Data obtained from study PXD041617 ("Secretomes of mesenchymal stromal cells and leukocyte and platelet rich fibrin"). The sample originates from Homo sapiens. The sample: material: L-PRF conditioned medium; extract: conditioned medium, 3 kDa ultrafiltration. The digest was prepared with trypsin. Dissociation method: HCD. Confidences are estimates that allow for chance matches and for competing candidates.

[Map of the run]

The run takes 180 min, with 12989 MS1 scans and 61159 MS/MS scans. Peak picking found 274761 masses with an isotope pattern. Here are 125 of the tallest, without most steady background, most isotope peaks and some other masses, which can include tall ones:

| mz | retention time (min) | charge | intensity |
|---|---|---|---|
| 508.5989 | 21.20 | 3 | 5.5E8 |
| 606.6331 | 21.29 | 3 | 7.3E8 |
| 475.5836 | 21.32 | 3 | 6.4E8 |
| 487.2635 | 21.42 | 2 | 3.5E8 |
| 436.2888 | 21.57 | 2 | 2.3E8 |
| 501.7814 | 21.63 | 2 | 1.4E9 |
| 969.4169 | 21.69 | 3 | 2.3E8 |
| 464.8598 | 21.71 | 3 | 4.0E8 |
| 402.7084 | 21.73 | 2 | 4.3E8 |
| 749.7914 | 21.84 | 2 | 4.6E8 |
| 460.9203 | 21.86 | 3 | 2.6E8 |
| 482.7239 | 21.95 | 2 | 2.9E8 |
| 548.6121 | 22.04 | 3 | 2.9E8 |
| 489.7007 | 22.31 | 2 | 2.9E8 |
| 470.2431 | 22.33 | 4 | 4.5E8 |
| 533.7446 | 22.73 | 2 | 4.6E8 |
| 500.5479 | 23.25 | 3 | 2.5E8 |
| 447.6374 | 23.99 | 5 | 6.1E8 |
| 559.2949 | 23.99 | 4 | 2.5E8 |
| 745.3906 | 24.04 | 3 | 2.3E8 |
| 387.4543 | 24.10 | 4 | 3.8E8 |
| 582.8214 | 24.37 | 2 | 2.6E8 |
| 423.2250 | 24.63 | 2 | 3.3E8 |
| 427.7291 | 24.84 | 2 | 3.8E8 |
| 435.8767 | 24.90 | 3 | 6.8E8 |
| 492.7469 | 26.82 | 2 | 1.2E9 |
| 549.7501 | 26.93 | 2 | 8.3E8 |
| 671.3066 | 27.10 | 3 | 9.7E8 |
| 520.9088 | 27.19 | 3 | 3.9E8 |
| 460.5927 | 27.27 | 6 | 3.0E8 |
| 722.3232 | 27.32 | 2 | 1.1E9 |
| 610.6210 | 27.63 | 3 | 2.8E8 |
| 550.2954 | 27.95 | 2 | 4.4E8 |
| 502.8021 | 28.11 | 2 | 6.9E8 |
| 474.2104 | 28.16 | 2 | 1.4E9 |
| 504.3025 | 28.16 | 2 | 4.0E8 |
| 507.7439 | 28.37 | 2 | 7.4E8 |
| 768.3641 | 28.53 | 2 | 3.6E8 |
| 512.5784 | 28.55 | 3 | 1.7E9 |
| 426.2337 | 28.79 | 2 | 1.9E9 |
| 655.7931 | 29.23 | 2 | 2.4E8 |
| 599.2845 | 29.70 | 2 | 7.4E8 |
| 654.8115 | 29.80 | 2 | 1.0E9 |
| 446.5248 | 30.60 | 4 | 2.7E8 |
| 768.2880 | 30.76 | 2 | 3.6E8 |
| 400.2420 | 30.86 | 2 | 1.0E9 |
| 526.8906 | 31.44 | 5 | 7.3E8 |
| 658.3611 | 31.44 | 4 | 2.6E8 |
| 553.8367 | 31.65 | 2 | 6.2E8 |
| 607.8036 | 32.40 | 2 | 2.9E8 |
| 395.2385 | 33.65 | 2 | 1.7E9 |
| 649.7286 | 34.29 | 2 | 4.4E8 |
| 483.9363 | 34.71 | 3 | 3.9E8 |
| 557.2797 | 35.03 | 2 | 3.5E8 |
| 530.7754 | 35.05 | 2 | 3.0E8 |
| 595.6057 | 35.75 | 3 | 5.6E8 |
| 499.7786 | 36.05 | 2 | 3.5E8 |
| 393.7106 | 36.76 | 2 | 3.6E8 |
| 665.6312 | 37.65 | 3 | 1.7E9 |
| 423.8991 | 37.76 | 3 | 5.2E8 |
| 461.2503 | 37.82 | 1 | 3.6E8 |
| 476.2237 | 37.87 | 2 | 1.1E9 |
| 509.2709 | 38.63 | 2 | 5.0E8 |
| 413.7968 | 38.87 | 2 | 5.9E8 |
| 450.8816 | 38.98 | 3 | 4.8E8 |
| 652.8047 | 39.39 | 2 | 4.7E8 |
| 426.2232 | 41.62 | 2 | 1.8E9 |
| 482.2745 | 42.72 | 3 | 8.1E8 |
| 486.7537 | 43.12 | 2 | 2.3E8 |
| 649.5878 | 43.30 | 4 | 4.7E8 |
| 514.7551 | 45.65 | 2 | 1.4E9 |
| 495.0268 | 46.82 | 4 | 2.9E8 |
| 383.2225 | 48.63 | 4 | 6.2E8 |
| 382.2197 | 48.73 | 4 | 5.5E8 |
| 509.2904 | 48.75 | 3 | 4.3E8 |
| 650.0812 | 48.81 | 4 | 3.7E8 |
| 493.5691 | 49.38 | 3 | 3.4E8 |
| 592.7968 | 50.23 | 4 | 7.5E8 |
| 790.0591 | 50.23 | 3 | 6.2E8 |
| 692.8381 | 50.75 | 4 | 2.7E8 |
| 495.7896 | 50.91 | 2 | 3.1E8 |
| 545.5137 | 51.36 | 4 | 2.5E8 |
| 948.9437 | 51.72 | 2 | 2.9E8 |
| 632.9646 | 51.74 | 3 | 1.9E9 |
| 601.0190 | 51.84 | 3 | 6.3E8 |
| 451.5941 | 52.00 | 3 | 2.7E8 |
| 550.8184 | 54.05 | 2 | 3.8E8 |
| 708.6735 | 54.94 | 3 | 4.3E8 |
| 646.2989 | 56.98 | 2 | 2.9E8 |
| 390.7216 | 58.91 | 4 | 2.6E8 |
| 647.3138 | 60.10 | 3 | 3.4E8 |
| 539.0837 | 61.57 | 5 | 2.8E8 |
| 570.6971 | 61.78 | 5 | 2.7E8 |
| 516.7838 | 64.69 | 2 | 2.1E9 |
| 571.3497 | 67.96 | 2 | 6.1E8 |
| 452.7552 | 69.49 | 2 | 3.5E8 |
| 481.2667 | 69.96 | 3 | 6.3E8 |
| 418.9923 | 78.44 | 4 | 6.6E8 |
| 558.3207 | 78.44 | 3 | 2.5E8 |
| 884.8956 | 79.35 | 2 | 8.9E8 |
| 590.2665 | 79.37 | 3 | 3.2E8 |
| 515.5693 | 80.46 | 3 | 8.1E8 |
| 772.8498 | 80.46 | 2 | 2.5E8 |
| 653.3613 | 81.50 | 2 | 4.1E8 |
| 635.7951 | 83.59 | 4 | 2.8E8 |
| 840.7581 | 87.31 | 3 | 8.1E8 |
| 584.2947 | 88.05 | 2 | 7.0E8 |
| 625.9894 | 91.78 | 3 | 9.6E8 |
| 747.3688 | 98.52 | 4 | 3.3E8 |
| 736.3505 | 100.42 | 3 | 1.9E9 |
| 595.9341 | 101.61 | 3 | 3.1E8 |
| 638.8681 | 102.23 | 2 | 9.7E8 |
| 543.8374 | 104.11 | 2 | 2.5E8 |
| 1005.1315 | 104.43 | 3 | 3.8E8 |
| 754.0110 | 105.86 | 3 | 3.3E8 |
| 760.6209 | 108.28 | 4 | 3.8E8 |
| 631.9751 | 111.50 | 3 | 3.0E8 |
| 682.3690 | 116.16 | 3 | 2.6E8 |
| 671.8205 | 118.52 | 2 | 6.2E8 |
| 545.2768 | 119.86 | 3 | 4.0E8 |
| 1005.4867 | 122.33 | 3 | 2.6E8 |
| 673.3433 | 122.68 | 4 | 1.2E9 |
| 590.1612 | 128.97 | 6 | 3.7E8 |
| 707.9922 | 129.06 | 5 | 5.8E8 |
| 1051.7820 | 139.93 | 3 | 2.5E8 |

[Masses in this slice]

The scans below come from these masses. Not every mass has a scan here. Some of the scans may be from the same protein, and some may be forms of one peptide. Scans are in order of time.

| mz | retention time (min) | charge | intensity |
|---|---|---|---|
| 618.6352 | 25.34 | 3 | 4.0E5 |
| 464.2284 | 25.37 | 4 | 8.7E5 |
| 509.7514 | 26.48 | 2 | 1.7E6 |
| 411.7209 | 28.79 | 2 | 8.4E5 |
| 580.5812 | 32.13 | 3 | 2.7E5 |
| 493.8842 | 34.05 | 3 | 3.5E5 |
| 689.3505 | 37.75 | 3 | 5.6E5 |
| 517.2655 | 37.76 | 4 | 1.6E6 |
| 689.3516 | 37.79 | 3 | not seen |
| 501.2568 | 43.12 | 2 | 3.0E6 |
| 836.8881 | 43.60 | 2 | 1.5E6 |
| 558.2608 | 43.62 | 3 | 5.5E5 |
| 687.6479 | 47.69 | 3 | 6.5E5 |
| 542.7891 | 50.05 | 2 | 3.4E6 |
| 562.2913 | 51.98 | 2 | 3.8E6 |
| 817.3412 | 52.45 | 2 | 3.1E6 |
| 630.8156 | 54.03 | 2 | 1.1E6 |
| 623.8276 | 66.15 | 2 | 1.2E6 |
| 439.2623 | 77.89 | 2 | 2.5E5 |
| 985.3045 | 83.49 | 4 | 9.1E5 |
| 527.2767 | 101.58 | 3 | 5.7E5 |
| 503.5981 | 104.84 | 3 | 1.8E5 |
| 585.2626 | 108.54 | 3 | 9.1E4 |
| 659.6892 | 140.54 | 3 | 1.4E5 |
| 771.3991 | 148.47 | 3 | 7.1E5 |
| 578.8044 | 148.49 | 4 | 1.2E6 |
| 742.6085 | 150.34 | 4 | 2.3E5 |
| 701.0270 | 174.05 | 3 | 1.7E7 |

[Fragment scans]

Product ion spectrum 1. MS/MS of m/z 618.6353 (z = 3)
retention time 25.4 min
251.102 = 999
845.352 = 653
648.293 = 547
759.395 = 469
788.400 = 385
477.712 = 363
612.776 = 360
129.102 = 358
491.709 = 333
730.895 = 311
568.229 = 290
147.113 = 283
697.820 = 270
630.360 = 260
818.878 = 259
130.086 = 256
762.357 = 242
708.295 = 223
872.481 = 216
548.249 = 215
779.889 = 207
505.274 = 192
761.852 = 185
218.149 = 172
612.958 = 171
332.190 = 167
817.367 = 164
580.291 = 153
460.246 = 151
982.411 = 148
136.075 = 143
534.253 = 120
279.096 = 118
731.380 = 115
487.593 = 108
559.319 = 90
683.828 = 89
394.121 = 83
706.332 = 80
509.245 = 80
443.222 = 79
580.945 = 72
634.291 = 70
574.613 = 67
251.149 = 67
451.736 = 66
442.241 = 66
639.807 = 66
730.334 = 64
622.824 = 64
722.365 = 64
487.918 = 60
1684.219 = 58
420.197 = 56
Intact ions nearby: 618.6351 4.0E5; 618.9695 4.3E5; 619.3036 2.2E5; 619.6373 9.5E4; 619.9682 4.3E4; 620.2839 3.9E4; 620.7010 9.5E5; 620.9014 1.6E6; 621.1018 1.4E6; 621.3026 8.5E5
Best hit: DYDSARHHLEAVQNAK
Confidence in the match: 98%
From: Bridging integrator 2 (BIN2, Q9UBW5)
Peak assignments:
y1-H2O+: 129.102
y1-NH3+: 130.086
Y immonium: 136.075
y1+: 147.113
y2+: 218.149
a2+: 251.102
internal HL: 251.149
b2+: 279.096
y3+: 332.190
b3+: 394.121
y4-H2O+: 442.241
y4-NH3+: 443.222
y4+: 460.246
y13+++: 487.593
b8++: 491.709
y9++: 505.274
b9++: 548.249
y5+: 559.319
y15+++: 580.291
b10++: 612.776
parent-NH3+++: 612.958
y6+: 630.360
b11++: 648.293
b12++: 697.820
b6+: 708.295
y13-NH3++: 722.365
y13++: 730.895
y7+: 759.395
b13++: 761.852
b13++ isotope: 762.357
y14-NH3++: 779.889
y14++: 788.400
b14++: 818.878
b7+: 845.352
y8+: 872.481
b8+: 982.411

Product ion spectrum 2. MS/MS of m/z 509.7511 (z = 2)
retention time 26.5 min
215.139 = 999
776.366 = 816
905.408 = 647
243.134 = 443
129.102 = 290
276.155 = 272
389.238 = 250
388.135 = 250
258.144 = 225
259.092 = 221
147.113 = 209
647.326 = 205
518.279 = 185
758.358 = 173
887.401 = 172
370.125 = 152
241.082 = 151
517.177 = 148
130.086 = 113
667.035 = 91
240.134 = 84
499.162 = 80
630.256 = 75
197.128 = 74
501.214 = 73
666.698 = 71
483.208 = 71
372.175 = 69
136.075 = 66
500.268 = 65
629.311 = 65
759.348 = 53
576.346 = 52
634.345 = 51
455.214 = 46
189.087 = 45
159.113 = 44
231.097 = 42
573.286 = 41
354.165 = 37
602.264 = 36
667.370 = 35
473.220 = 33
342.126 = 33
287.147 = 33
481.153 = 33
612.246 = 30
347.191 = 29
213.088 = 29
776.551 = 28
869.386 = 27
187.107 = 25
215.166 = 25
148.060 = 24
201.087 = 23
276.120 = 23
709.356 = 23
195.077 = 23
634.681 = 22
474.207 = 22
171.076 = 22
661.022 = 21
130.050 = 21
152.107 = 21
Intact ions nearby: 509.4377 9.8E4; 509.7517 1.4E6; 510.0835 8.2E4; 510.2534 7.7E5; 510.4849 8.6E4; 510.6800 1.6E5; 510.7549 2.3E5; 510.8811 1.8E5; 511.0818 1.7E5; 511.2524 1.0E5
Best hit: LEEEEIEK
Confidence in the match: 99%
From: Bridging integrator 2 (BIN2, Q9UBW5)
Peak assignments:
y1-H2O+: 129.102
y1-NH3+: 130.086
y1+: 147.113
a2+: 215.139
internal EE-CO: 231.097
internal EE-H2O: 241.082
b2+: 243.134
y2-H2O+: 258.144
internal EE: 259.092
y2+: 276.155
b3-H2O+: 354.165
internal EEE-H2O: 370.125
b3+: 372.175
internal EEE: 388.135
y3+: 389.238
a4+: 473.220
b4-H2O+: 483.208
y4-H2O+: 500.268
b4+: 501.214
internal EEEE: 517.177
y4+: 518.279
a5+: 602.264
b5-H2O+: 612.246
y5-H2O+: 629.311
b5+: 630.256
y5+: 647.326
y6-H2O+: 758.358
y6+: 776.366
y7-H2O+: 887.401
y7+: 905.408

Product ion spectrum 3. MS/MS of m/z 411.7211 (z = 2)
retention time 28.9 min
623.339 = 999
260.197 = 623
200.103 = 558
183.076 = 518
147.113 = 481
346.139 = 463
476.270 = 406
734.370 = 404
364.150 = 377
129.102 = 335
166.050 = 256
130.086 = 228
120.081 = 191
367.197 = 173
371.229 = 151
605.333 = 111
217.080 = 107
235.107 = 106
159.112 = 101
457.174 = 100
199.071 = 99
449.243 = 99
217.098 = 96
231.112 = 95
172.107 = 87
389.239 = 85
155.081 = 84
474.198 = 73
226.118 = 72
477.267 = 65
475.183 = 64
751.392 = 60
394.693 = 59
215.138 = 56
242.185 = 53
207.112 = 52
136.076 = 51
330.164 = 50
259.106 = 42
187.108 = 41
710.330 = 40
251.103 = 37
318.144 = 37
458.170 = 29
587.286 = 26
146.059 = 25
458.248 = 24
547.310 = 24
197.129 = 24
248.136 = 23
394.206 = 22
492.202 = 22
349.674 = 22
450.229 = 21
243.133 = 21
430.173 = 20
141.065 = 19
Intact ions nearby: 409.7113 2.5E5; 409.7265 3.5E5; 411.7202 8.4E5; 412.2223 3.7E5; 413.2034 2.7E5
Best hit: AQFSEIK
Confidence in the match: 99%
From: Bridging integrator 2 (BIN2, Q9UBW5)
Peak assignments:
F immonium: 120.081
y1-H2O+: 129.102
y1-NH3+: 130.086
y1+: 147.113
a2+: 172.107
b2-NH3+: 183.076
internal SE-H2O: 199.071
b2+: 200.103
internal FS-CO: 207.112
internal EI-CO: 215.138
internal SE: 217.080
internal FS-H2O: 217.098
internal FS: 235.107
y2-H2O+: 242.185
internal EI: 243.133
y2+: 260.197
internal SEI: 330.164
internal FSE-H2O: 346.139
internal FSE: 364.150
y6-H2O++: 367.197
y3-H2O+: 371.229
y3+: 389.239
y4+: 476.270
y5-H2O+: 605.333
y5+: 623.339
y6-NH3+: 734.370
y6+: 751.392

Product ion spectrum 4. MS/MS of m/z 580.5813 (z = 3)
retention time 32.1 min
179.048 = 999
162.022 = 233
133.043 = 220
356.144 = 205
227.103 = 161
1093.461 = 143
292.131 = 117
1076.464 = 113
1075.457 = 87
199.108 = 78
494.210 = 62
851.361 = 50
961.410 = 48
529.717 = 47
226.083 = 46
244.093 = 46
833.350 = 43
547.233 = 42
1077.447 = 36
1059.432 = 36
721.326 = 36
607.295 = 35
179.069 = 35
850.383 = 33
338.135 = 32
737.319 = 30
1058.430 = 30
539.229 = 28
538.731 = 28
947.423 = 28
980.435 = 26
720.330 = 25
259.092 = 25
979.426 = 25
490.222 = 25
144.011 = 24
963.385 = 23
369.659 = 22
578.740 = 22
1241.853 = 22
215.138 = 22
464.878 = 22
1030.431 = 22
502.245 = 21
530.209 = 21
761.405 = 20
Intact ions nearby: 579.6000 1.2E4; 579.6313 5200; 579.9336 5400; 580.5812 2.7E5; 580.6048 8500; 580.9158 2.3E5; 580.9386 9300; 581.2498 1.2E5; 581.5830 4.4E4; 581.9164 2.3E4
Best hit: ENENIHNQNPEELC(+57.02)
Confidence in the match: 99%
From: Bridging integrator 2 (BIN2, Q9UBW5)
Peak assignments:
C(cam) immonium: 133.043
y1+: 179.048
internal PE-CO: 199.108
b2-H2O+: 226.083
internal PE: 227.103
b2+: 244.093
internal EE: 259.092
y2+: 292.131
internal PEE-H2O: 338.135
internal PEE: 356.144
internal HNQN: 494.210
b9++: 547.233
b6+: 737.319
b7-H2O+: 833.350
b7+: 851.361
b8-H2O+: 961.410
b8+: 979.426
b8+ isotope: 980.435
b9-H2O+: 1075.457
b9-H2O+ isotope: 1076.464
b9+: 1093.461

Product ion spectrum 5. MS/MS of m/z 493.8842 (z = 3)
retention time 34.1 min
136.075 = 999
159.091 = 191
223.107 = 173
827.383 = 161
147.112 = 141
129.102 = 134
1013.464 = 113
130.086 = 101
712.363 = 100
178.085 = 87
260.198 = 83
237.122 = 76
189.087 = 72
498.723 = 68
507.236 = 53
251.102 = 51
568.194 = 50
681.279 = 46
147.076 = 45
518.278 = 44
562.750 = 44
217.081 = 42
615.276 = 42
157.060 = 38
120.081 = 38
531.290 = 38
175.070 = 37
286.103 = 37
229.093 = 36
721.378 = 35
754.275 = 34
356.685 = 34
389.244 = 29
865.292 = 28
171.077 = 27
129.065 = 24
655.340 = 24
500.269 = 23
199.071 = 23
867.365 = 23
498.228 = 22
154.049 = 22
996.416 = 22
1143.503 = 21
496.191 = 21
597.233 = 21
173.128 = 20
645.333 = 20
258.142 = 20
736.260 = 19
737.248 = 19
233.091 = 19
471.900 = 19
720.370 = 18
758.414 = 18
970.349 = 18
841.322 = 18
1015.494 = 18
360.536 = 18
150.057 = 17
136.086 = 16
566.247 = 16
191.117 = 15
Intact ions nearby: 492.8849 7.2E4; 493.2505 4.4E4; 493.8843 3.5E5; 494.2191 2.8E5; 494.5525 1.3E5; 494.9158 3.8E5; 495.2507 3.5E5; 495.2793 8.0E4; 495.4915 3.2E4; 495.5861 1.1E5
Best hit: YSSEWDGHEELK
Confidence in the match: 99%
From: Bridging integrator 2 (BIN2, Q9UBW5)
Peak assignments:
y1-H2O+: 129.102
y1-NH3+: 130.086
Y immonium: 136.075
internal SS-CO: 147.076
y1+: 147.112
internal SS-H2O: 157.060
W immonium: 159.091
internal SS: 175.070
internal SE-CO: 189.087
internal SE-H2O: 199.071
internal SE: 217.081
a2+: 223.107
b2-H2O+: 233.091
b2+: 251.102
y2+: 260.198
y6++: 356.685
y3+: 389.244
internal WDGH: 496.191
y8-H2O++: 498.228
y8-NH3++: 498.723
y4-H2O+: 500.269
y8++: 507.236
y4+: 518.278
y9-H2O++: 562.750
y10++: 615.276
y5+: 655.340
y6+: 712.363
y7+: 827.383
y8+: 1013.464

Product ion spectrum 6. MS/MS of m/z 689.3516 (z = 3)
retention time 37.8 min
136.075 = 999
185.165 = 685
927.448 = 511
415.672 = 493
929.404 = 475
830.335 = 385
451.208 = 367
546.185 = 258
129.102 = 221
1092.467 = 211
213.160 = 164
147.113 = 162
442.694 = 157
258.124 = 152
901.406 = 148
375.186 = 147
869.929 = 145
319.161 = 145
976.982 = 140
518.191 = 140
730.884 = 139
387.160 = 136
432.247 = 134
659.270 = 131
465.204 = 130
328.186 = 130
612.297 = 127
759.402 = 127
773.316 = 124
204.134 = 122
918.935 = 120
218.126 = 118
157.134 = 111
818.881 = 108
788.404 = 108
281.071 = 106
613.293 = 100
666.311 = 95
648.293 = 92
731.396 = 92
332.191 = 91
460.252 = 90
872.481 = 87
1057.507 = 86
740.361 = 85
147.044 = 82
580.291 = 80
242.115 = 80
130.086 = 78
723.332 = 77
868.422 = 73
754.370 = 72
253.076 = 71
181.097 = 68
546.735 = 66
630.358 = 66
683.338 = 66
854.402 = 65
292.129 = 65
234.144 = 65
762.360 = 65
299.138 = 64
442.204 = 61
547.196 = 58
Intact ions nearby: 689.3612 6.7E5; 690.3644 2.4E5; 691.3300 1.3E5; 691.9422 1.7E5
Against scan 1, the neutral mass is about 212.15 Da heavier. Recurring here: scan 1's y3+, y4+, y6+, y7+, y8+, y13++, y14++ and y15+++. Moved by the same mass, divided by the ion's charge: scan 1's b7+ to 1057.507 (b9+ here), b11++ to 754.370 (b13++ here).
Best hit: LVDYDSARHHLEAVQNAK
Confidence in the match: 99%
From: Bridging integrator 2 (BIN2, Q9UBW5)
Peak assignments:
y1-H2O+: 129.102
y1-NH3+: 130.086
Y immonium: 136.075
y1+: 147.113
a2+: 185.165
b2+: 213.160
b3+: 328.186
y3+: 332.191
y4+: 460.252
y15+++: 580.291
y6+: 630.358
parent-H2O+++: 683.338
y13++: 730.884
b13++: 754.370
y7+: 759.402
y14++: 788.404
y15++: 869.929
y8+: 872.481
y16-NH3++: 918.935
y16++: 927.448
y17++: 976.982
b9+: 1057.507

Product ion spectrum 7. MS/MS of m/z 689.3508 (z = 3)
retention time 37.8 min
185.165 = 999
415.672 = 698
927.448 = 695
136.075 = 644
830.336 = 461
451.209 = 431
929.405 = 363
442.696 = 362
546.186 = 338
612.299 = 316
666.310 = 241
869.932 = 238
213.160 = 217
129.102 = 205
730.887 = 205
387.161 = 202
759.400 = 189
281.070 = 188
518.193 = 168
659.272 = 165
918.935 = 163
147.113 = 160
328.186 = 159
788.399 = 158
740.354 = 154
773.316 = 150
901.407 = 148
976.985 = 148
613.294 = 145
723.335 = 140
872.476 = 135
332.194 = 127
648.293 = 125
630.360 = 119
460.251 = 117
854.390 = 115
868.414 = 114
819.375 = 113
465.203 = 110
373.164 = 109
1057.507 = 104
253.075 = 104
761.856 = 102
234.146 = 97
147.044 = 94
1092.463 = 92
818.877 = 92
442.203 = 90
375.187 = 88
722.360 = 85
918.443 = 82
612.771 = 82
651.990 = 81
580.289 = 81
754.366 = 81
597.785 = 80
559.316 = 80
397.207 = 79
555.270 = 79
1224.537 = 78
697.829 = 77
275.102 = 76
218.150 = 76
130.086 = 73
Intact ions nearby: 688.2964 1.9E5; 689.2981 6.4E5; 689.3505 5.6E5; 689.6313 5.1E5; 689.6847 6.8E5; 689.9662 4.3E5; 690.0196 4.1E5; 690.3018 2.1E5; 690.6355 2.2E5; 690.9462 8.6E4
Same precursor as scan 6 and at about the same time. Shared peaks include that scan's y7+, y8+, y13++, y14++, y15++, y15+++, y16++ and y17++.
Best hit: LVDYDSARHHLEAVQNAK
Confidence in the match: 99%
From: Bridging integrator 2 (BIN2, Q9UBW5)
Peak assignments:
y1-H2O+: 129.102
y1-NH3+: 130.086
Y immonium: 136.075
y1+: 147.113
a2+: 185.165
b2+: 213.160
y2+: 218.150
b3+: 328.186
y3+: 332.194
y4+: 460.251
y5+: 559.316
y15+++: 580.289
b10++: 597.785
y6+: 630.360
y13++: 730.887
b13++: 754.366
y7+: 759.400
y14++: 788.399
y15++: 869.932
y8+: 872.476
y16-H2O++: 918.443
y16-NH3++: 918.935
y16++: 927.448
y17++: 976.985
b9+: 1057.507

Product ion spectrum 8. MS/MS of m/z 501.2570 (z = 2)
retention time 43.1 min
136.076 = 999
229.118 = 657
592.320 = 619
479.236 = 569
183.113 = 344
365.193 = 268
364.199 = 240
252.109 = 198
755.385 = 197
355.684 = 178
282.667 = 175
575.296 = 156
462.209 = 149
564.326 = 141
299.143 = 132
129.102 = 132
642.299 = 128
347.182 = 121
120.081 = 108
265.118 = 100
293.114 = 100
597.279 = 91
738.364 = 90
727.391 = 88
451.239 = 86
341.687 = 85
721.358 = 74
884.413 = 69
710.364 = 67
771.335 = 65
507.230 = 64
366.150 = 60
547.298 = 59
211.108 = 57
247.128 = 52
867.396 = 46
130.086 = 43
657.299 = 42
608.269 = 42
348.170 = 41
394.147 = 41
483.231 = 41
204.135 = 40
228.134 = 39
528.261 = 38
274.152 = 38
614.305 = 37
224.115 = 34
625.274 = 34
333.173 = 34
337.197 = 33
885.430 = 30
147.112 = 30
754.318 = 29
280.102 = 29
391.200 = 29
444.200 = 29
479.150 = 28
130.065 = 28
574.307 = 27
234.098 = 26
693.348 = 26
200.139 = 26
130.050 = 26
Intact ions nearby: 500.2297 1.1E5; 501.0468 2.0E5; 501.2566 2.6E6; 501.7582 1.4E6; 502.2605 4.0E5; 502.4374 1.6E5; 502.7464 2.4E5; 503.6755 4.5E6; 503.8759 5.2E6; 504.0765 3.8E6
Best hit: LNHNLYEV
Confidence in the match: 99%
From: Bridging integrator 2 (BIN2, Q9UBW5)
Peak assignments:
Y immonium: 136.076
a2+: 200.139
b2-NH3+: 211.108
internal NH-CO: 224.115
b2+: 228.134
y2-H2O+: 229.118
y2+: 247.128
internal NH: 252.109
internal YE-CO: 265.118
internal YE: 293.114
a3+: 337.197
b3-H2O+: 347.182
b3-NH3+: 348.170
b3+: 365.193
internal NHN: 366.150
internal NLY: 391.200
a4+: 451.239
b4-NH3+: 462.209
b4+: 479.236
a5+: 564.326
b5-H2O+: 574.307
b5-NH3+: 575.296
b5+: 592.320
a6+: 727.391
b6-NH3+: 738.364
b6+: 755.385
b7-NH3+: 867.396

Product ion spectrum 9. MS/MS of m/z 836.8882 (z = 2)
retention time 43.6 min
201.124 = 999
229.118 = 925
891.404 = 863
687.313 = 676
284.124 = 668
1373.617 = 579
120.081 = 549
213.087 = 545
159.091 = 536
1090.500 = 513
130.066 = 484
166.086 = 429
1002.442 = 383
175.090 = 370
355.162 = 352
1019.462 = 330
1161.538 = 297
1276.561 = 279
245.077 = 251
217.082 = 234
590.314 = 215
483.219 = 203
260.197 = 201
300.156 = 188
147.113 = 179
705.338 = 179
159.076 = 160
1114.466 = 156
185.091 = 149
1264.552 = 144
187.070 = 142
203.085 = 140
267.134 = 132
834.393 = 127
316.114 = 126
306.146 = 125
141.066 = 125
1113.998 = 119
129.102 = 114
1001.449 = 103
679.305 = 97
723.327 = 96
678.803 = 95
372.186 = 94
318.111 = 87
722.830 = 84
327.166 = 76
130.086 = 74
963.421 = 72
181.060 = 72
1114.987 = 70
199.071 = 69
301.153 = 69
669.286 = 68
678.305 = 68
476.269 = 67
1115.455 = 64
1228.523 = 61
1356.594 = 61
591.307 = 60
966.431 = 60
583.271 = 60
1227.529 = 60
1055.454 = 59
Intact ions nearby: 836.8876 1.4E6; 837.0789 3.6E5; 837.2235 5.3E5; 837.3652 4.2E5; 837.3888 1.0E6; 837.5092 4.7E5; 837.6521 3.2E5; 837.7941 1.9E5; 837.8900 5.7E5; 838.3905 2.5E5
Best hit: DLAPDAAQGEDNSEIK
Confidence in the match: 99%
From: Bridging integrator 2 (BIN2, Q9UBW5)
Peak assignments:
y1-H2O+: 129.102
y1-NH3+: 130.086
y1+: 147.113
internal DA-CO: 159.076
internal PD-CO: 185.091
internal DA: 187.070
internal SE-H2O: 199.071
a2+: 201.124
internal PD: 213.087
internal SE: 217.082
b2+: 229.118
internal ED: 245.077
y2+: 260.197
internal APD: 284.124
b3+: 300.156
internal APDA: 355.162
y4+: 476.269
internal PDAAQ: 483.219
b6+: 583.271
y5+: 590.314
y13-H2O++: 678.305
y13-NH3++: 678.803
y13-NH3++ isotope: 679.305
y13++: 687.313
y6+: 705.338
y14++: 722.830
y14++ isotope: 723.327
y8+: 891.404
y9-H2O+: 1001.449
y9-NH3+: 1002.442
y9+: 1019.462
y10+: 1090.500
y11+: 1161.538
y12+: 1276.561
y13-NH3+: 1356.594
y13+: 1373.617

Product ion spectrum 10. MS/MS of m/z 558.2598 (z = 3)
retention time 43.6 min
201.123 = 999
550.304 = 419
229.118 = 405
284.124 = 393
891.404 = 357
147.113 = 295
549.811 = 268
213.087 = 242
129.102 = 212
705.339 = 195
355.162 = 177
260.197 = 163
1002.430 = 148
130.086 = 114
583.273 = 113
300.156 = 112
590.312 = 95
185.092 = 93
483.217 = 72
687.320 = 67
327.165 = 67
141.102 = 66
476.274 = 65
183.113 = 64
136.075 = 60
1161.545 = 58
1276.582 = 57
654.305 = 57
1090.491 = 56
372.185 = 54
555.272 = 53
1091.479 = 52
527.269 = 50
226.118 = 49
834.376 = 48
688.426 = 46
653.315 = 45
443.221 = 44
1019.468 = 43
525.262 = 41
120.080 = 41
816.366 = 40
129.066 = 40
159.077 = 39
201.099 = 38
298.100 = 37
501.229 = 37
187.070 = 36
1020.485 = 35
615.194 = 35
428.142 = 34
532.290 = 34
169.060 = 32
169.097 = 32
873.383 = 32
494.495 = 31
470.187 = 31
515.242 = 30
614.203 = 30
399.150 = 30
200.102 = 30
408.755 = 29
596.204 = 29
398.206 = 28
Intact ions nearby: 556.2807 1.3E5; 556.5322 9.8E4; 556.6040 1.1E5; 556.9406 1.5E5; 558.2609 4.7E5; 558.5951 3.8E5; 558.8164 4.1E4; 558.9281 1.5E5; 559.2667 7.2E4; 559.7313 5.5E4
Same neutral mass as scan 9, in a different charge state and at about the same time. The peaks in common include scan 9's y5+, y6+, y8+, y9+, y10+, y11+, y12+ and y13++.
Best hit: DLAPDAAQGEDNSEIK
Confidence in the match: 99%
From: Bridging integrator 2 (BIN2, Q9UBW5)
Peak assignments:
y1-H2O+: 129.102
y1-NH3+: 130.086
internal AP-CO: 141.102
y1+: 147.113
internal DA-CO: 159.077
internal AP: 169.097
internal PD-CO: 185.092
internal DA: 187.070
internal AQ: 200.102
a2+: 201.123
internal PD: 213.087
b2+: 229.118
y2+: 260.197
internal APD: 284.124
b3+: 300.156
internal APDA: 355.162
y4+: 476.274
internal PDAAQ: 483.217
y9-H2O++: 501.229
b6+: 583.273
y5+: 590.312
b7+: 654.305
y13++: 687.320
y6+: 705.339
y7-H2O+: 816.366
y7+: 834.376
y8-H2O+: 873.383
y8+: 891.404
y9-NH3+: 1002.430
y9+: 1019.468
y10+: 1090.491
y11+: 1161.545
y12+: 1276.582

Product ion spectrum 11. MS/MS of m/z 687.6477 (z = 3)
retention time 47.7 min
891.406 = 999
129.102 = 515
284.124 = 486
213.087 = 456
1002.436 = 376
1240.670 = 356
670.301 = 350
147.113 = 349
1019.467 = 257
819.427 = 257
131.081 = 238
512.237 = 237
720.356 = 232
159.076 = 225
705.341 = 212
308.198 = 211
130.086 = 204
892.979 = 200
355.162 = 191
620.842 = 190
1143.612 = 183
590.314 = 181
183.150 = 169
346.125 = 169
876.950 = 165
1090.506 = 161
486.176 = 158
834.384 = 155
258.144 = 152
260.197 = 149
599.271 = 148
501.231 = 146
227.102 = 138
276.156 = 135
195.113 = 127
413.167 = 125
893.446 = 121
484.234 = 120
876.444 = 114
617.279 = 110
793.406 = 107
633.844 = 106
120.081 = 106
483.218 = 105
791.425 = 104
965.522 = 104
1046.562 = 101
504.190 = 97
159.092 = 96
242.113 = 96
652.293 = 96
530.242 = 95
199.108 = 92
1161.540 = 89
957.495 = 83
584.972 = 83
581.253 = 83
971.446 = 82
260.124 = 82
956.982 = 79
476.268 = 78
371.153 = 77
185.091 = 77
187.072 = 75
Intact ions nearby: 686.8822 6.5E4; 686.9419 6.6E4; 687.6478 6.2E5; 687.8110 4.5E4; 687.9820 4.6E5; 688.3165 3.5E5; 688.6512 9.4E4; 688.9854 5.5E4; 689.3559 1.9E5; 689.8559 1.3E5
Against scan 9, the neutral mass is about 388.16 Da heavier. The peaks in common include that scan's y2+, y4+, y5+, y6+, y8+, y9+, y10+ and y11+. Moved by the same mass: scan 9's b2+ to 617.279 (b6+ here).
Best hit: SATEDLAPDAAQGEDNSEIK
Confidence in the match: 99%
From: Bridging integrator 2 (BIN2, Q9UBW5)
Peak assignments:
y1-H2O+: 129.102
y1-NH3+: 130.086
a2+: 131.081
y1+: 147.113
b2+: 159.076
internal PD-CO: 185.091
internal DA: 187.072
internal PD: 213.087
b3-H2O+: 242.113
b3+: 260.124
y2+: 260.197
internal APD: 284.124
internal TED: 346.125
internal APDA: 355.162
b4-H2O+: 371.153
y4+: 476.268
internal PDAAQ: 483.218
y9-H2O++: 501.231
b5+: 504.190
y5+: 590.314
b6-H2O+: 599.271
b6+: 617.279
b7-H2O+: 670.301
y6+: 705.341
y7+: 834.384
y8+: 891.406
y9-NH3+: 1002.436
y9+: 1019.467
y10+: 1090.506
y11+: 1161.540

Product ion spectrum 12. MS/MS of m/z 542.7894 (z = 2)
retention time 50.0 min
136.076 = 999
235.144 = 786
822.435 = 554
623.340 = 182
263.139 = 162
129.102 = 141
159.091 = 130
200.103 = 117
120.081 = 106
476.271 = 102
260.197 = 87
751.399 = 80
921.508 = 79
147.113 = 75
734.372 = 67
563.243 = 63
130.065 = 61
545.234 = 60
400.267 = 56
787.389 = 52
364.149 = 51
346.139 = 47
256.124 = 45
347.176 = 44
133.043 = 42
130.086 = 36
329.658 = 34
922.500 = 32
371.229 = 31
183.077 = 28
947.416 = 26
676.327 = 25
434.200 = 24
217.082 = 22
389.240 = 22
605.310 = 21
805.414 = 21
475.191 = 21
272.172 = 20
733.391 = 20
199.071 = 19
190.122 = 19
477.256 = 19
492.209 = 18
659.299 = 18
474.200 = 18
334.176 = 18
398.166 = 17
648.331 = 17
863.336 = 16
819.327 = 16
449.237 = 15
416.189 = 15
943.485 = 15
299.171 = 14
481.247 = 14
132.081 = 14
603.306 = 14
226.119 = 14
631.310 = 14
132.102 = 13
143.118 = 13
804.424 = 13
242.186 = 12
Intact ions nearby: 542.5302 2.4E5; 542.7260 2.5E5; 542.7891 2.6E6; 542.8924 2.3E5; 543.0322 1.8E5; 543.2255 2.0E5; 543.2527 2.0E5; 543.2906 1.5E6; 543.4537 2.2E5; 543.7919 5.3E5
Compared with scan 3, the neutral mass is about 262.14 Da heavier. Recurring here: that scan's y1+, y2+, y3+, y4+, y5+ and y6+.
Best hit: YVAQFSEIK
Confidence in the match: 99%
From: Bridging integrator 2 (BIN2, Q9UBW5)
Peak assignments:
F immonium: 120.081
y1-H2O+: 129.102
y1-NH3+: 130.086
Y immonium: 136.076
y1+: 147.113
internal SE-H2O: 199.071
internal AQ: 200.103
internal SE: 217.082
a2+: 235.144
y2-H2O+: 242.186
y2+: 260.197
b2+: 263.139
internal VAQ: 299.171
b3+: 334.176
internal FSE-H2O: 346.139
internal FSE: 364.149
y3-H2O+: 371.229
y3+: 389.240
internal AQFS: 434.200
y4+: 476.271
internal QFSE: 492.209
y5+: 623.340
y6-H2O+: 733.391
y6-NH3+: 734.372
y6+: 751.399
y7-H2O+: 804.424
y7-NH3+: 805.414
y7+: 822.435
y8+: 921.508

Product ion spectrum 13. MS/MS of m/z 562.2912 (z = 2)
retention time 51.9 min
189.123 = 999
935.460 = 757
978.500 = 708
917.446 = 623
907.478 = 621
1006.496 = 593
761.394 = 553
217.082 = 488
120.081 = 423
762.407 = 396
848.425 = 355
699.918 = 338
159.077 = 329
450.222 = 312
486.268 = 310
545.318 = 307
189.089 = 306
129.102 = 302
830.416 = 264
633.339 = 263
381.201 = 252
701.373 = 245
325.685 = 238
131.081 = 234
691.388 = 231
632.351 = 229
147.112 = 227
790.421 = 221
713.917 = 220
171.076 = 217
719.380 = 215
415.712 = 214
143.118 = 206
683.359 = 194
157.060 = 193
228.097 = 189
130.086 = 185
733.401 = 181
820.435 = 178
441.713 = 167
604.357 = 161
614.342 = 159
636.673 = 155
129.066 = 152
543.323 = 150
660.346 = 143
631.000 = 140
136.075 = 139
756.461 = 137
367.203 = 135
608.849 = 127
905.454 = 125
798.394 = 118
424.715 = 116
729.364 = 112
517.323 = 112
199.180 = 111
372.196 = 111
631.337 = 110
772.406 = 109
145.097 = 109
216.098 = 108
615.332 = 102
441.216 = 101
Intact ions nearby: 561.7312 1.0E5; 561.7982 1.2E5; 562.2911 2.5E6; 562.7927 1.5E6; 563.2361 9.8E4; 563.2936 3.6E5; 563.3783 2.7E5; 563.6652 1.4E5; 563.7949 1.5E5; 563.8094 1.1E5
Best hit: TDLRFQSSAV
Confidence in the match: 99%
From: Histone H3.1 (H3C1, P68431) (or a close relative)
Peak assignments:
F immonium: 120.081
internal SA-CO: 131.081
internal SA: 159.077
a2+: 189.089
y2+: 189.123
internal QS: 216.098
b2+: 217.082
b6-H2O++: 372.196
b6++: 381.201
b7-H2O++: 415.712
b7++: 424.715
b4+: 486.268
internal LRFQ: 545.318
b5+: 633.339
a6+: 733.401
b6+: 761.394
a7+: 820.435
b7-H2O+: 830.416
b7+: 848.425
b8-H2O+: 917.446
b8+: 935.460
a9+: 978.500
b9+: 1006.496

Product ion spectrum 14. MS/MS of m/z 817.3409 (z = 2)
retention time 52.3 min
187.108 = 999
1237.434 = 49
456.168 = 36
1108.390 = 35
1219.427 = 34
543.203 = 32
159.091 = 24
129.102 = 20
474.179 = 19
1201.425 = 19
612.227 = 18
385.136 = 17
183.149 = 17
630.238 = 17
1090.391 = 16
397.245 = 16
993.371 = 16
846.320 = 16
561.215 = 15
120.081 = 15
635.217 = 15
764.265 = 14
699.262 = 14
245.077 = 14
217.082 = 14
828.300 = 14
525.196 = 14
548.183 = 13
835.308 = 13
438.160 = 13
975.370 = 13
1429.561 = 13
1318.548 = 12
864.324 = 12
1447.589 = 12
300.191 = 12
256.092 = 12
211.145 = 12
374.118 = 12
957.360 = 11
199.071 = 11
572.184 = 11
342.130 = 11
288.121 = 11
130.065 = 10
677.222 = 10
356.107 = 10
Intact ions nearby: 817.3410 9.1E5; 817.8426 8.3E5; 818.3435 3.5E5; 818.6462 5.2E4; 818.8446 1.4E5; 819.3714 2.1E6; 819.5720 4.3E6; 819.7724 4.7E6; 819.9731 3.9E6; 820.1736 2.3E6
Best hit: EGSEASSSEEDEPLPA
Confidence in the match: 98%
From: Bridging integrator 2 (BIN2, Q9UBW5)
Peak assignments:
internal PL-CO: 183.149
y2+: 187.108
internal SE-H2O: 199.071
internal PL: 211.145
internal SE: 217.082
internal ED: 245.077
b3-H2O+: 256.092
internal SEA: 288.121
y3+: 300.191
internal DEP: 342.130
internal EED-H2O: 356.107
internal EED: 374.118
b4-H2O+: 385.136
y4+: 397.245
b5-H2O+: 456.168
b5+: 474.179
b6-H2O+: 543.203
b6+: 561.215
b7-H2O+: 630.238
b9-H2O+: 846.320
b9+: 864.324
b10+: 993.371
b11-H2O+: 1090.391
b11+: 1108.390
b12-H2O+: 1219.427
b12+: 1237.434
b14-H2O+: 1429.561

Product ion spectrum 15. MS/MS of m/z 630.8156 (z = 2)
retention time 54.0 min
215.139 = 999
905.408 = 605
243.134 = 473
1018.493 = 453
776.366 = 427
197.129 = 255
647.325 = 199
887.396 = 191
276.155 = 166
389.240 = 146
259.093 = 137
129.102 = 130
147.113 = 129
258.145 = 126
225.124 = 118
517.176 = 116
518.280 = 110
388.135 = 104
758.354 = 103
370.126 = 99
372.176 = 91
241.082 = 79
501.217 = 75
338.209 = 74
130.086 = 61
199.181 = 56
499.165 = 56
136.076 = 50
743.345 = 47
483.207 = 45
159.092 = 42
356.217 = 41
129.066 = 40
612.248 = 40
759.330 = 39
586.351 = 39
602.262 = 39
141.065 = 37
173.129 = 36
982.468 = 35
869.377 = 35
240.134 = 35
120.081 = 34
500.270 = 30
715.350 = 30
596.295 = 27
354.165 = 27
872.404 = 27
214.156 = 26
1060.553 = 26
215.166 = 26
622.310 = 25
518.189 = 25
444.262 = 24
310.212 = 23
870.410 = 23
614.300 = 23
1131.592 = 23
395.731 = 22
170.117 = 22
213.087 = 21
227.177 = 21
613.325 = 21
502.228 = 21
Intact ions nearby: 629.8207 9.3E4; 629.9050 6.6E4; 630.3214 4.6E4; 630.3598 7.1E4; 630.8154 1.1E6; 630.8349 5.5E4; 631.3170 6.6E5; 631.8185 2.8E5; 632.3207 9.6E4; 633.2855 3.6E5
Against scan 2, this peptide measures about 242.13 Da heavier. Shared peaks include that scan's y1+, y2+, y3+, y4+, y5+, y6+ and y7+. Shifted by that mass: that scan's b3+ to 614.300 (b5+ here), b4+ to 743.345 (b6+ here).
Best hit: ELLEEEEIEK
Confidence in the match: 99%
From: Bridging integrator 2 (BIN2, Q9UBW5)
Peak assignments:
y1-H2O+: 129.102
y1-NH3+: 130.086
y1+: 147.113
internal LL-CO: 199.181
a2+: 215.139
b2-H2O+: 225.124
internal LL: 227.177
internal EE-H2O: 241.082
b2+: 243.134
y2-H2O+: 258.145
internal EE: 259.093
y2+: 276.155
b3-H2O+: 338.209
internal LEE-H2O: 354.165
b3+: 356.217
internal EEE-H2O: 370.126
internal LEE: 372.176
internal EEE: 388.135
y3+: 389.240
y4-H2O+: 500.270
internal LEEE: 501.217
internal EEEE: 517.176
y4+: 518.280
b5-H2O+: 596.295
b5+: 614.300
y5+: 647.325
a6+: 715.350
b6+: 743.345
y6-H2O+: 758.354
y6+: 776.366
y7-H2O+: 887.396
y7+: 905.408
y8+: 1018.493

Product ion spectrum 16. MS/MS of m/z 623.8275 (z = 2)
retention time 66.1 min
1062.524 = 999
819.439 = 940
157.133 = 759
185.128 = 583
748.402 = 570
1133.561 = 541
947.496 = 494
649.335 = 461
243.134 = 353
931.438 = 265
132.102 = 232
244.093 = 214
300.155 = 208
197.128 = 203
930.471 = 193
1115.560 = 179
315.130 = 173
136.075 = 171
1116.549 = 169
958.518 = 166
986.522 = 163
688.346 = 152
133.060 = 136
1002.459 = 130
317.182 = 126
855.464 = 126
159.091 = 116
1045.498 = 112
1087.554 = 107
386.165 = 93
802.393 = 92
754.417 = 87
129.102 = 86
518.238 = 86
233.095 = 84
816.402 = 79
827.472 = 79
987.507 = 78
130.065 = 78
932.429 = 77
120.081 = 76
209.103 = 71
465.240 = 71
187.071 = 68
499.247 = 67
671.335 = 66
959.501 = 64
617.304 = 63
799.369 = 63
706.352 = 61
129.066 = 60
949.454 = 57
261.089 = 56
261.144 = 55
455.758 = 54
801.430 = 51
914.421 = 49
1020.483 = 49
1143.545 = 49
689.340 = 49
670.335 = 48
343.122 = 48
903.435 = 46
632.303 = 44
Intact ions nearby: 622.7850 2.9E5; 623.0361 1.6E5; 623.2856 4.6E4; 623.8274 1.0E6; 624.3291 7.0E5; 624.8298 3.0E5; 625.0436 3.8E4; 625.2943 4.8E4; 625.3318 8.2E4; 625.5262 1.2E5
Best hit: LADQAVRTMEI
Confidence in the match: 99%
From: Bridging integrator 2 (BIN2, Q9UBW5)
Peak assignments:
y1+: 132.102
a2+: 157.133
b2+: 185.128
internal AD: 187.071
internal TM: 233.095
y2-H2O+: 243.134
internal DQ: 244.093
internal ME: 261.089
y2+: 261.144
b3+: 300.155
internal ADQ: 315.130
internal ADQA: 386.165
b5+: 499.247
internal RTME: 518.238
y5-NH3+: 632.303
y5+: 649.335
y6+: 748.402
b7+: 754.417
y7-H2O+: 801.430
y7+: 819.439
a8+: 827.472
b8+: 855.464
y8-NH3+: 930.471
y8+: 947.496
y9-NH3+: 1045.498
y9+: 1062.524
a10+: 1087.554
b10+: 1115.560
y10+: 1133.561

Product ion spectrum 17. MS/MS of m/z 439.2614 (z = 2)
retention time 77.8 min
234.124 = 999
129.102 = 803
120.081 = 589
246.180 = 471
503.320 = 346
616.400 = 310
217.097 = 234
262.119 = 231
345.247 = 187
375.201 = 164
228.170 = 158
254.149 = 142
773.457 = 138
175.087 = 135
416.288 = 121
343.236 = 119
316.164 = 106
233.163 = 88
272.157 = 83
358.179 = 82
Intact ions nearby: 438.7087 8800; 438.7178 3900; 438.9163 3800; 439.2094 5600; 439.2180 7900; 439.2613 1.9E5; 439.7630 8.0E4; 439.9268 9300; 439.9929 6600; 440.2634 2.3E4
Best hit: NFLSAVKV
Confidence in the match: 99%
From: Bridging integrator 2 (BIN2, Q9UBW5)
Peak assignments:
F immonium: 120.081
y2-H2O+: 228.170
a2+: 234.124
y2+: 246.180
internal LSA-H2O: 254.149
b2+: 262.119
internal LSA: 272.157
y3+: 345.247
b3-NH3+: 358.179
b3+: 375.201
y4+: 416.288
y5+: 503.320
y6+: 616.400

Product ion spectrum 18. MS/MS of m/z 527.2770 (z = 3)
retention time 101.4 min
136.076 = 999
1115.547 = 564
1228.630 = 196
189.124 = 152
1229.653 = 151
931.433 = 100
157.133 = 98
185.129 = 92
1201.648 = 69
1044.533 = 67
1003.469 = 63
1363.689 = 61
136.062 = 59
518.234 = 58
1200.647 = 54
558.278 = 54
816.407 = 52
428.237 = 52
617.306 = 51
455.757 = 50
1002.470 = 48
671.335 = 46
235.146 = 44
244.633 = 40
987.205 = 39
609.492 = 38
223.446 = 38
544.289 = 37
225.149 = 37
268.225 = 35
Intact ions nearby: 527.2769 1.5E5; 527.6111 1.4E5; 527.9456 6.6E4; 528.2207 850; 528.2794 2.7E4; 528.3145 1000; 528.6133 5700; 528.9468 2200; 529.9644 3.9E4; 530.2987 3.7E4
Best hit: LADQAVRTMEIYVA
Confidence in the match: 85%
From: Bridging integrator 2 (BIN2, Q9UBW5)
Peak assignments:
Y immonium: 136.076
a2+: 157.133
b2+: 185.129
y2+: 189.124
b8++: 428.237
internal RTME: 518.234
b10++: 558.278
b10+: 1115.547
b11+: 1228.630

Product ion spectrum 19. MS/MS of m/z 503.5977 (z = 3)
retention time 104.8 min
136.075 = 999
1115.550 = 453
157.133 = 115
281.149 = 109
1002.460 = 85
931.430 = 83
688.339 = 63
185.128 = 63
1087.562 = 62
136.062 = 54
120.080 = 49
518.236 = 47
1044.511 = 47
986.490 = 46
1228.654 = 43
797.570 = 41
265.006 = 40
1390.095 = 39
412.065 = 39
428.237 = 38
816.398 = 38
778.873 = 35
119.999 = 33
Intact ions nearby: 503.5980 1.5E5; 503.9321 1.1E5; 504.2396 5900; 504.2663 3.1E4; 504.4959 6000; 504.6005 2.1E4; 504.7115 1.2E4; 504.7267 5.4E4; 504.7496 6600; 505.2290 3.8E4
Relative to scan 18, the neutral mass is about 71.04 Da lighter. Recurring here: that scan's b2+, b8++ and b10+.
Best hit: LADQAVRTMEIYV
Confidence in the match: 90%
From: Bridging integrator 2 (BIN2, Q9UBW5)
Peak assignments:
Y immonium: 136.075
a2+: 157.133
b2+: 185.128
y2+: 281.149
b8++: 428.237
internal RTME: 518.236
a10+: 1087.562
b10+: 1115.550

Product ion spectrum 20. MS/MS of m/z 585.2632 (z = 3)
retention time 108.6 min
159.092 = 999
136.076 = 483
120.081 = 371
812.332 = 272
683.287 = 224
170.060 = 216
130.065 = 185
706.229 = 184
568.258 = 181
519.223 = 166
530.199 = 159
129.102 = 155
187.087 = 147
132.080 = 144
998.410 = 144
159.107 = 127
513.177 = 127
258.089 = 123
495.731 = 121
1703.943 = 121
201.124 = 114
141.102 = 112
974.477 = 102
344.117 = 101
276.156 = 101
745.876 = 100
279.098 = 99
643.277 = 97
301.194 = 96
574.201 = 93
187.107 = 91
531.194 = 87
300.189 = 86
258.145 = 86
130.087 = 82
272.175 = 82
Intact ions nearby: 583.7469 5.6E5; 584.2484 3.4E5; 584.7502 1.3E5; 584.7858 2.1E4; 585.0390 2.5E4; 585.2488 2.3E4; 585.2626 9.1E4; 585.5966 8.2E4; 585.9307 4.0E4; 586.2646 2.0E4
Best hit: WNNDLLWEDYEEK
Confidence in the match: 99%
From: Bridging integrator 2 (BIN2, Q9UBW5)
Peak assignments:
y1-H2O+: 129.102
y1-NH3+: 130.087
Y immonium: 136.076
W immonium: 159.092
y2-H2O+: 258.145
y2+: 276.156
internal DY: 279.098
internal NND: 344.117
b4-NH3+: 513.177
b4+: 530.199
y4+: 568.258
b5+: 643.277
y5+: 683.287
y6+: 812.332
y7+: 998.410

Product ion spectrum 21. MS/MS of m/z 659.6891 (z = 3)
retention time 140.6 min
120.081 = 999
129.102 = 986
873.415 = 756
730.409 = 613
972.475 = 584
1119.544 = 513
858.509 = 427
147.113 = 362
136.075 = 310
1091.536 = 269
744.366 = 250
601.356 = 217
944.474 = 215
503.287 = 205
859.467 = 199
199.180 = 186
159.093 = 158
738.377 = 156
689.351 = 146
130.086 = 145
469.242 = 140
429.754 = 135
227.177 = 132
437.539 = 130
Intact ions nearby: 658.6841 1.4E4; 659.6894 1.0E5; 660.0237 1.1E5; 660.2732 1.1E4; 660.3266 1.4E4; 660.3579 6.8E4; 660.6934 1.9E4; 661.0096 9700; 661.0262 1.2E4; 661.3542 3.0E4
Best hit: (-17.03)-QFSRIEEVFKEVQNLK
Confidence in the match: 99%
From: Fibroleukin (FGL2, Q14314)
Peak assignments:
F immonium: 120.081
y1-H2O+: 129.102
y1-NH3+: 130.086
y1+: 147.113
y7++: 429.754
y8++: 503.287
y6+: 730.409
b12++: 738.377
b6+: 744.366
y7+: 858.509
b7+: 873.415
a8+: 944.474
b8+: 972.475
b9+: 1119.544

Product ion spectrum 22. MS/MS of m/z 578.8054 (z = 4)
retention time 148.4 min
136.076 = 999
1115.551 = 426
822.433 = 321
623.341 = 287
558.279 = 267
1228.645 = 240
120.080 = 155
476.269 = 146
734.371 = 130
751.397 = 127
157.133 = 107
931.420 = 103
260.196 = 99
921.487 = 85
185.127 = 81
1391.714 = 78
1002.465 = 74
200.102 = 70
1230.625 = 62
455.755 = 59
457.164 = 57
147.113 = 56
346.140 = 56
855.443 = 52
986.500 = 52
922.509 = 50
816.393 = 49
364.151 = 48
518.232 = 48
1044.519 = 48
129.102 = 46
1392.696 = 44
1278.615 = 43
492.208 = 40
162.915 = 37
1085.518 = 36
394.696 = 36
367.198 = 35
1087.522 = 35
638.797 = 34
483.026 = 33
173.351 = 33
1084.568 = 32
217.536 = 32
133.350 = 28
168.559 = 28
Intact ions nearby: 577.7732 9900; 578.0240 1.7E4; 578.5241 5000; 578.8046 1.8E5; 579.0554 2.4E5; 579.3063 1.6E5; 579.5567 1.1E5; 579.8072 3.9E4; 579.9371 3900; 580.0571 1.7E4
Against scan 18, the neutral mass is about 732.38 Da heavier. Recurring here: scan 18's b2+, b10+, b10++ and b11+.
Best hit: LADQAVRTMEIYVAQFSEIK
Confidence in the match: 99%
From: Bridging integrator 2 (BIN2, Q9UBW5)
Peak assignments:
F immonium: 120.080
y1-H2O+: 129.102
Y immonium: 136.076
y1+: 147.113
a2+: 157.133
b2+: 185.127
internal QA: 200.102
y2+: 260.196
internal FSE-H2O: 346.140
internal FSE: 364.151
y6-H2O++: 367.198
y4+: 476.269
internal QFSE: 492.208
b10++: 558.279
y5+: 623.341
y6-NH3+: 734.371
y6+: 751.397
y7+: 822.433
b9+: 986.500
y9+: 1084.568
b10+: 1115.551
b11+: 1228.645
b12+: 1391.714

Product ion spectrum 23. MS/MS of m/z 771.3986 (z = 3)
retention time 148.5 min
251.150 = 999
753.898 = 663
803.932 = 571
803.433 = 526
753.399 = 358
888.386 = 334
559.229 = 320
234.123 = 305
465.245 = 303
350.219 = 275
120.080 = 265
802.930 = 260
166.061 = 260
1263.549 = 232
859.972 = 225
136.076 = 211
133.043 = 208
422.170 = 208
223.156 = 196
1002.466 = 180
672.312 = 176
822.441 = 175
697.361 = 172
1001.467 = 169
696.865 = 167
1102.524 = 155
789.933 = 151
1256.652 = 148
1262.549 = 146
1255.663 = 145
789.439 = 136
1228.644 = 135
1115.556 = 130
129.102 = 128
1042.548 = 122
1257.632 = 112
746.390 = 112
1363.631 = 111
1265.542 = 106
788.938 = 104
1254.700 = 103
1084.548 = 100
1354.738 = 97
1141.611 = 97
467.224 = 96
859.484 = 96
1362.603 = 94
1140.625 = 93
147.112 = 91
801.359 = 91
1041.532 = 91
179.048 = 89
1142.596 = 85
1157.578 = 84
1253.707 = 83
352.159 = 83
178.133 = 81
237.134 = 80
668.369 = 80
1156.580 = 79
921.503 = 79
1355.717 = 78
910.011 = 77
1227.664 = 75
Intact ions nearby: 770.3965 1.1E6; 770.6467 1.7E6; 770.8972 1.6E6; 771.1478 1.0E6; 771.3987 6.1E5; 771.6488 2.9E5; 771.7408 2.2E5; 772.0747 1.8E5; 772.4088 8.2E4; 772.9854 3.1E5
The same neutral mass as scan 22, at another charge and at about the same time. Shared peaks include scan 22's b10+, b11+, y1+, y7+ and y9+.
Best hit: LADQAVRTMEIYVAQFSEIK
Confidence in the match: 90%
From: Bridging integrator 2 (BIN2, Q9UBW5)
Peak assignments:
F immonium: 120.080
y1-H2O+: 129.102
Y immonium: 136.076
y1+: 147.112
y7+: 822.441
y8+: 921.503
y9+: 1084.548
b10+: 1115.556
b11+: 1228.644

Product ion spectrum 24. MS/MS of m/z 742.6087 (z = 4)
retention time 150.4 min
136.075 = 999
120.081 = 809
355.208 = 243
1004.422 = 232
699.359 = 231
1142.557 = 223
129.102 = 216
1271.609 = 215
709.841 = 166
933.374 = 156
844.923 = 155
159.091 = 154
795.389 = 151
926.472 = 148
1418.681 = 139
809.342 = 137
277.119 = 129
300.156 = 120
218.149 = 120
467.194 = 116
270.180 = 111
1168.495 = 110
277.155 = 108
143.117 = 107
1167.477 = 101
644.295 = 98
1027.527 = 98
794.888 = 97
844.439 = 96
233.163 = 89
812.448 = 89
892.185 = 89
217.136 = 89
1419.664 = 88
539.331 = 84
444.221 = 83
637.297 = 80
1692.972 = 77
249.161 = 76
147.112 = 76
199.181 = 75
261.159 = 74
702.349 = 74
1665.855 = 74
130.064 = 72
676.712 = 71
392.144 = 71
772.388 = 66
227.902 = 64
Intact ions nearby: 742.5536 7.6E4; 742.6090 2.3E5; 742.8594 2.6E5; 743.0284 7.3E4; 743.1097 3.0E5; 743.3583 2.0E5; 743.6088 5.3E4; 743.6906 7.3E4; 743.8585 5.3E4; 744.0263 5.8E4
Best hit: MALQEAC(+57.02)EAYLVGLFEDTNLC(+57.02)AIHAK
Confidence in the match: 99%
From: Histone H3.1 (H3C1, P68431)
Peak assignments:
F immonium: 120.081
y1-H2O+: 129.102
Y immonium: 136.075
y1+: 147.112
y2+: 218.149
internal LF-CO: 233.163
internal LF: 261.159
internal LVG: 270.180
internal FE: 277.119
internal YL: 277.155
y3+: 355.208
internal FED: 392.144
b4+: 444.221
y5+: 539.331
b6+: 644.295
y6+: 699.359
y12++: 709.841
y14++: 794.888
y14++ isotope: 795.389
y7+: 812.448
y15++: 844.439
y8+: 926.472
b8+: 933.374
b9+: 1004.422
y9+: 1027.527
y10+: 1142.557
b10+: 1167.477
y11+: 1271.609
y12+: 1418.681

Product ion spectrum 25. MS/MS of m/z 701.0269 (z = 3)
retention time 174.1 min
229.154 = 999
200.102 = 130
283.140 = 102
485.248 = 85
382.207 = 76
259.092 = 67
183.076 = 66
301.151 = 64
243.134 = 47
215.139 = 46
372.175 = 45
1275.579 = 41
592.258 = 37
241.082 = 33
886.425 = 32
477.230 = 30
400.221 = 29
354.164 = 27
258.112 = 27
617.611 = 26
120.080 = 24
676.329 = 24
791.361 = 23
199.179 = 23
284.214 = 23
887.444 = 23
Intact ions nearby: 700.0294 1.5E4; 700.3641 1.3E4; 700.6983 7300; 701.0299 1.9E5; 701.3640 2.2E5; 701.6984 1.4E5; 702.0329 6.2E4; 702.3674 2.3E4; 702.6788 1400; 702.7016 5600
Best hit: AQTVFEDLNQELLEELPI
Confidence in the match: 90%
From: Bridging integrator 2 (BIN2, Q9UBW5)
Peak assignments:
F immonium: 120.080
b2-NH3+: 183.076
b2+: 200.102
internal EL-CO: 215.139
y2+: 229.154
internal EE-H2O: 241.082
internal EL: 243.134
internal EE: 259.092
b3-H2O+: 283.140
b3+: 301.151
internal LEE-H2O: 354.164
internal LEE: 372.175
b4-H2O+: 382.207
b4+: 400.221
internal TVFE: 477.230
b6+: 676.329
b7+: 791.361
b8-H2O+: 886.425
b11+: 1275.579

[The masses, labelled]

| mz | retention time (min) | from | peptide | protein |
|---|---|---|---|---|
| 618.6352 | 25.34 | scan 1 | DYDSARHHLEAVQNAK | BIN2 |
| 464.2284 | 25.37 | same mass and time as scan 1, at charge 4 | DYDSARHHLEAVQNAK | BIN2 |
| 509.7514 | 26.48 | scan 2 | LEEEEIEK | BIN2 |
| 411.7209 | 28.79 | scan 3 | AQFSEIK | BIN2 |
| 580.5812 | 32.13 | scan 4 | ENENIHNQNPEELC(+57.02) | BIN2 |
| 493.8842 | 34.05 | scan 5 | YSSEWDGHEELK | BIN2 |
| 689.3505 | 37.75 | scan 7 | LVDYDSARHHLEAVQNAK | BIN2 |
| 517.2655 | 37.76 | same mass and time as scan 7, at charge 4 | LVDYDSARHHLEAVQNAK | BIN2 |
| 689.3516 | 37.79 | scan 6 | LVDYDSARHHLEAVQNAK | BIN2 |
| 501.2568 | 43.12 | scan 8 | LNHNLYEV | BIN2 |
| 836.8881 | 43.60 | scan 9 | DLAPDAAQGEDNSEIK | BIN2 |
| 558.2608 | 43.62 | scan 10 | DLAPDAAQGEDNSEIK | BIN2 |
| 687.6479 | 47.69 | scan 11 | SATEDLAPDAAQGEDNSEIK | BIN2 |
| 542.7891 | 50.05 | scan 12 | YVAQFSEIK | BIN2 |
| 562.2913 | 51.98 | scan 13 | TDLRFQSSAV | H3C1 (or a close relative) |
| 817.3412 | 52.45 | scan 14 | EGSEASSSEEDEPLPA | BIN2 |
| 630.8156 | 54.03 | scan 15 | ELLEEEEIEK | BIN2 |
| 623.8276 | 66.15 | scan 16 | LADQAVRTMEI | BIN2 |
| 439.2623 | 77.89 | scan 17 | NFLSAVKV | BIN2 |
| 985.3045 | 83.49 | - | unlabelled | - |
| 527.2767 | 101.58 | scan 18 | LADQAVRTMEIYVA | BIN2 |
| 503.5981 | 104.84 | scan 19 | LADQAVRTMEIYV | BIN2 |
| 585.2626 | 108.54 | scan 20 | WNNDLLWEDYEEK | BIN2 |
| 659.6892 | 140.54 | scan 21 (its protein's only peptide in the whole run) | (-17.03)-QFSRIEEVFKEVQNLK | FGL2 (rests on one peptide) |
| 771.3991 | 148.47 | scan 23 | LADQAVRTMEIYVAQFSEIK | BIN2 |
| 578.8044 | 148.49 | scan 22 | LADQAVRTMEIYVAQFSEIK | BIN2 |
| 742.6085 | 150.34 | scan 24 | MALQEAC(+57.02)EAYLVGLFEDTNLC(+57.02)AIHAK | H3C1 |
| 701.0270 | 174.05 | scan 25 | AQTVFEDLNQELLEELPI | BIN2 |

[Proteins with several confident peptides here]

- Scans 1, 2, 3, 4, 5, 6, 7, 8, 9, 10, 11, 12, 14, 15, 16, 17, 18, 19, 20, 22, 23 and 25: 19 peptides of Bridging integrator 2 (BIN2, Q9UBW5). These scans cover residues 66-73, 89-100, 104-136, 146-163, 180-197, 227-234, 294-339 and 483-496 of its 565 residues.
- Scans 13 and 24: 2 peptides of Histone H3.1 (H3C1, P68431). These scans cover residues 81-116 of its 136 residues. 1 of the peptides could also come from a close relative.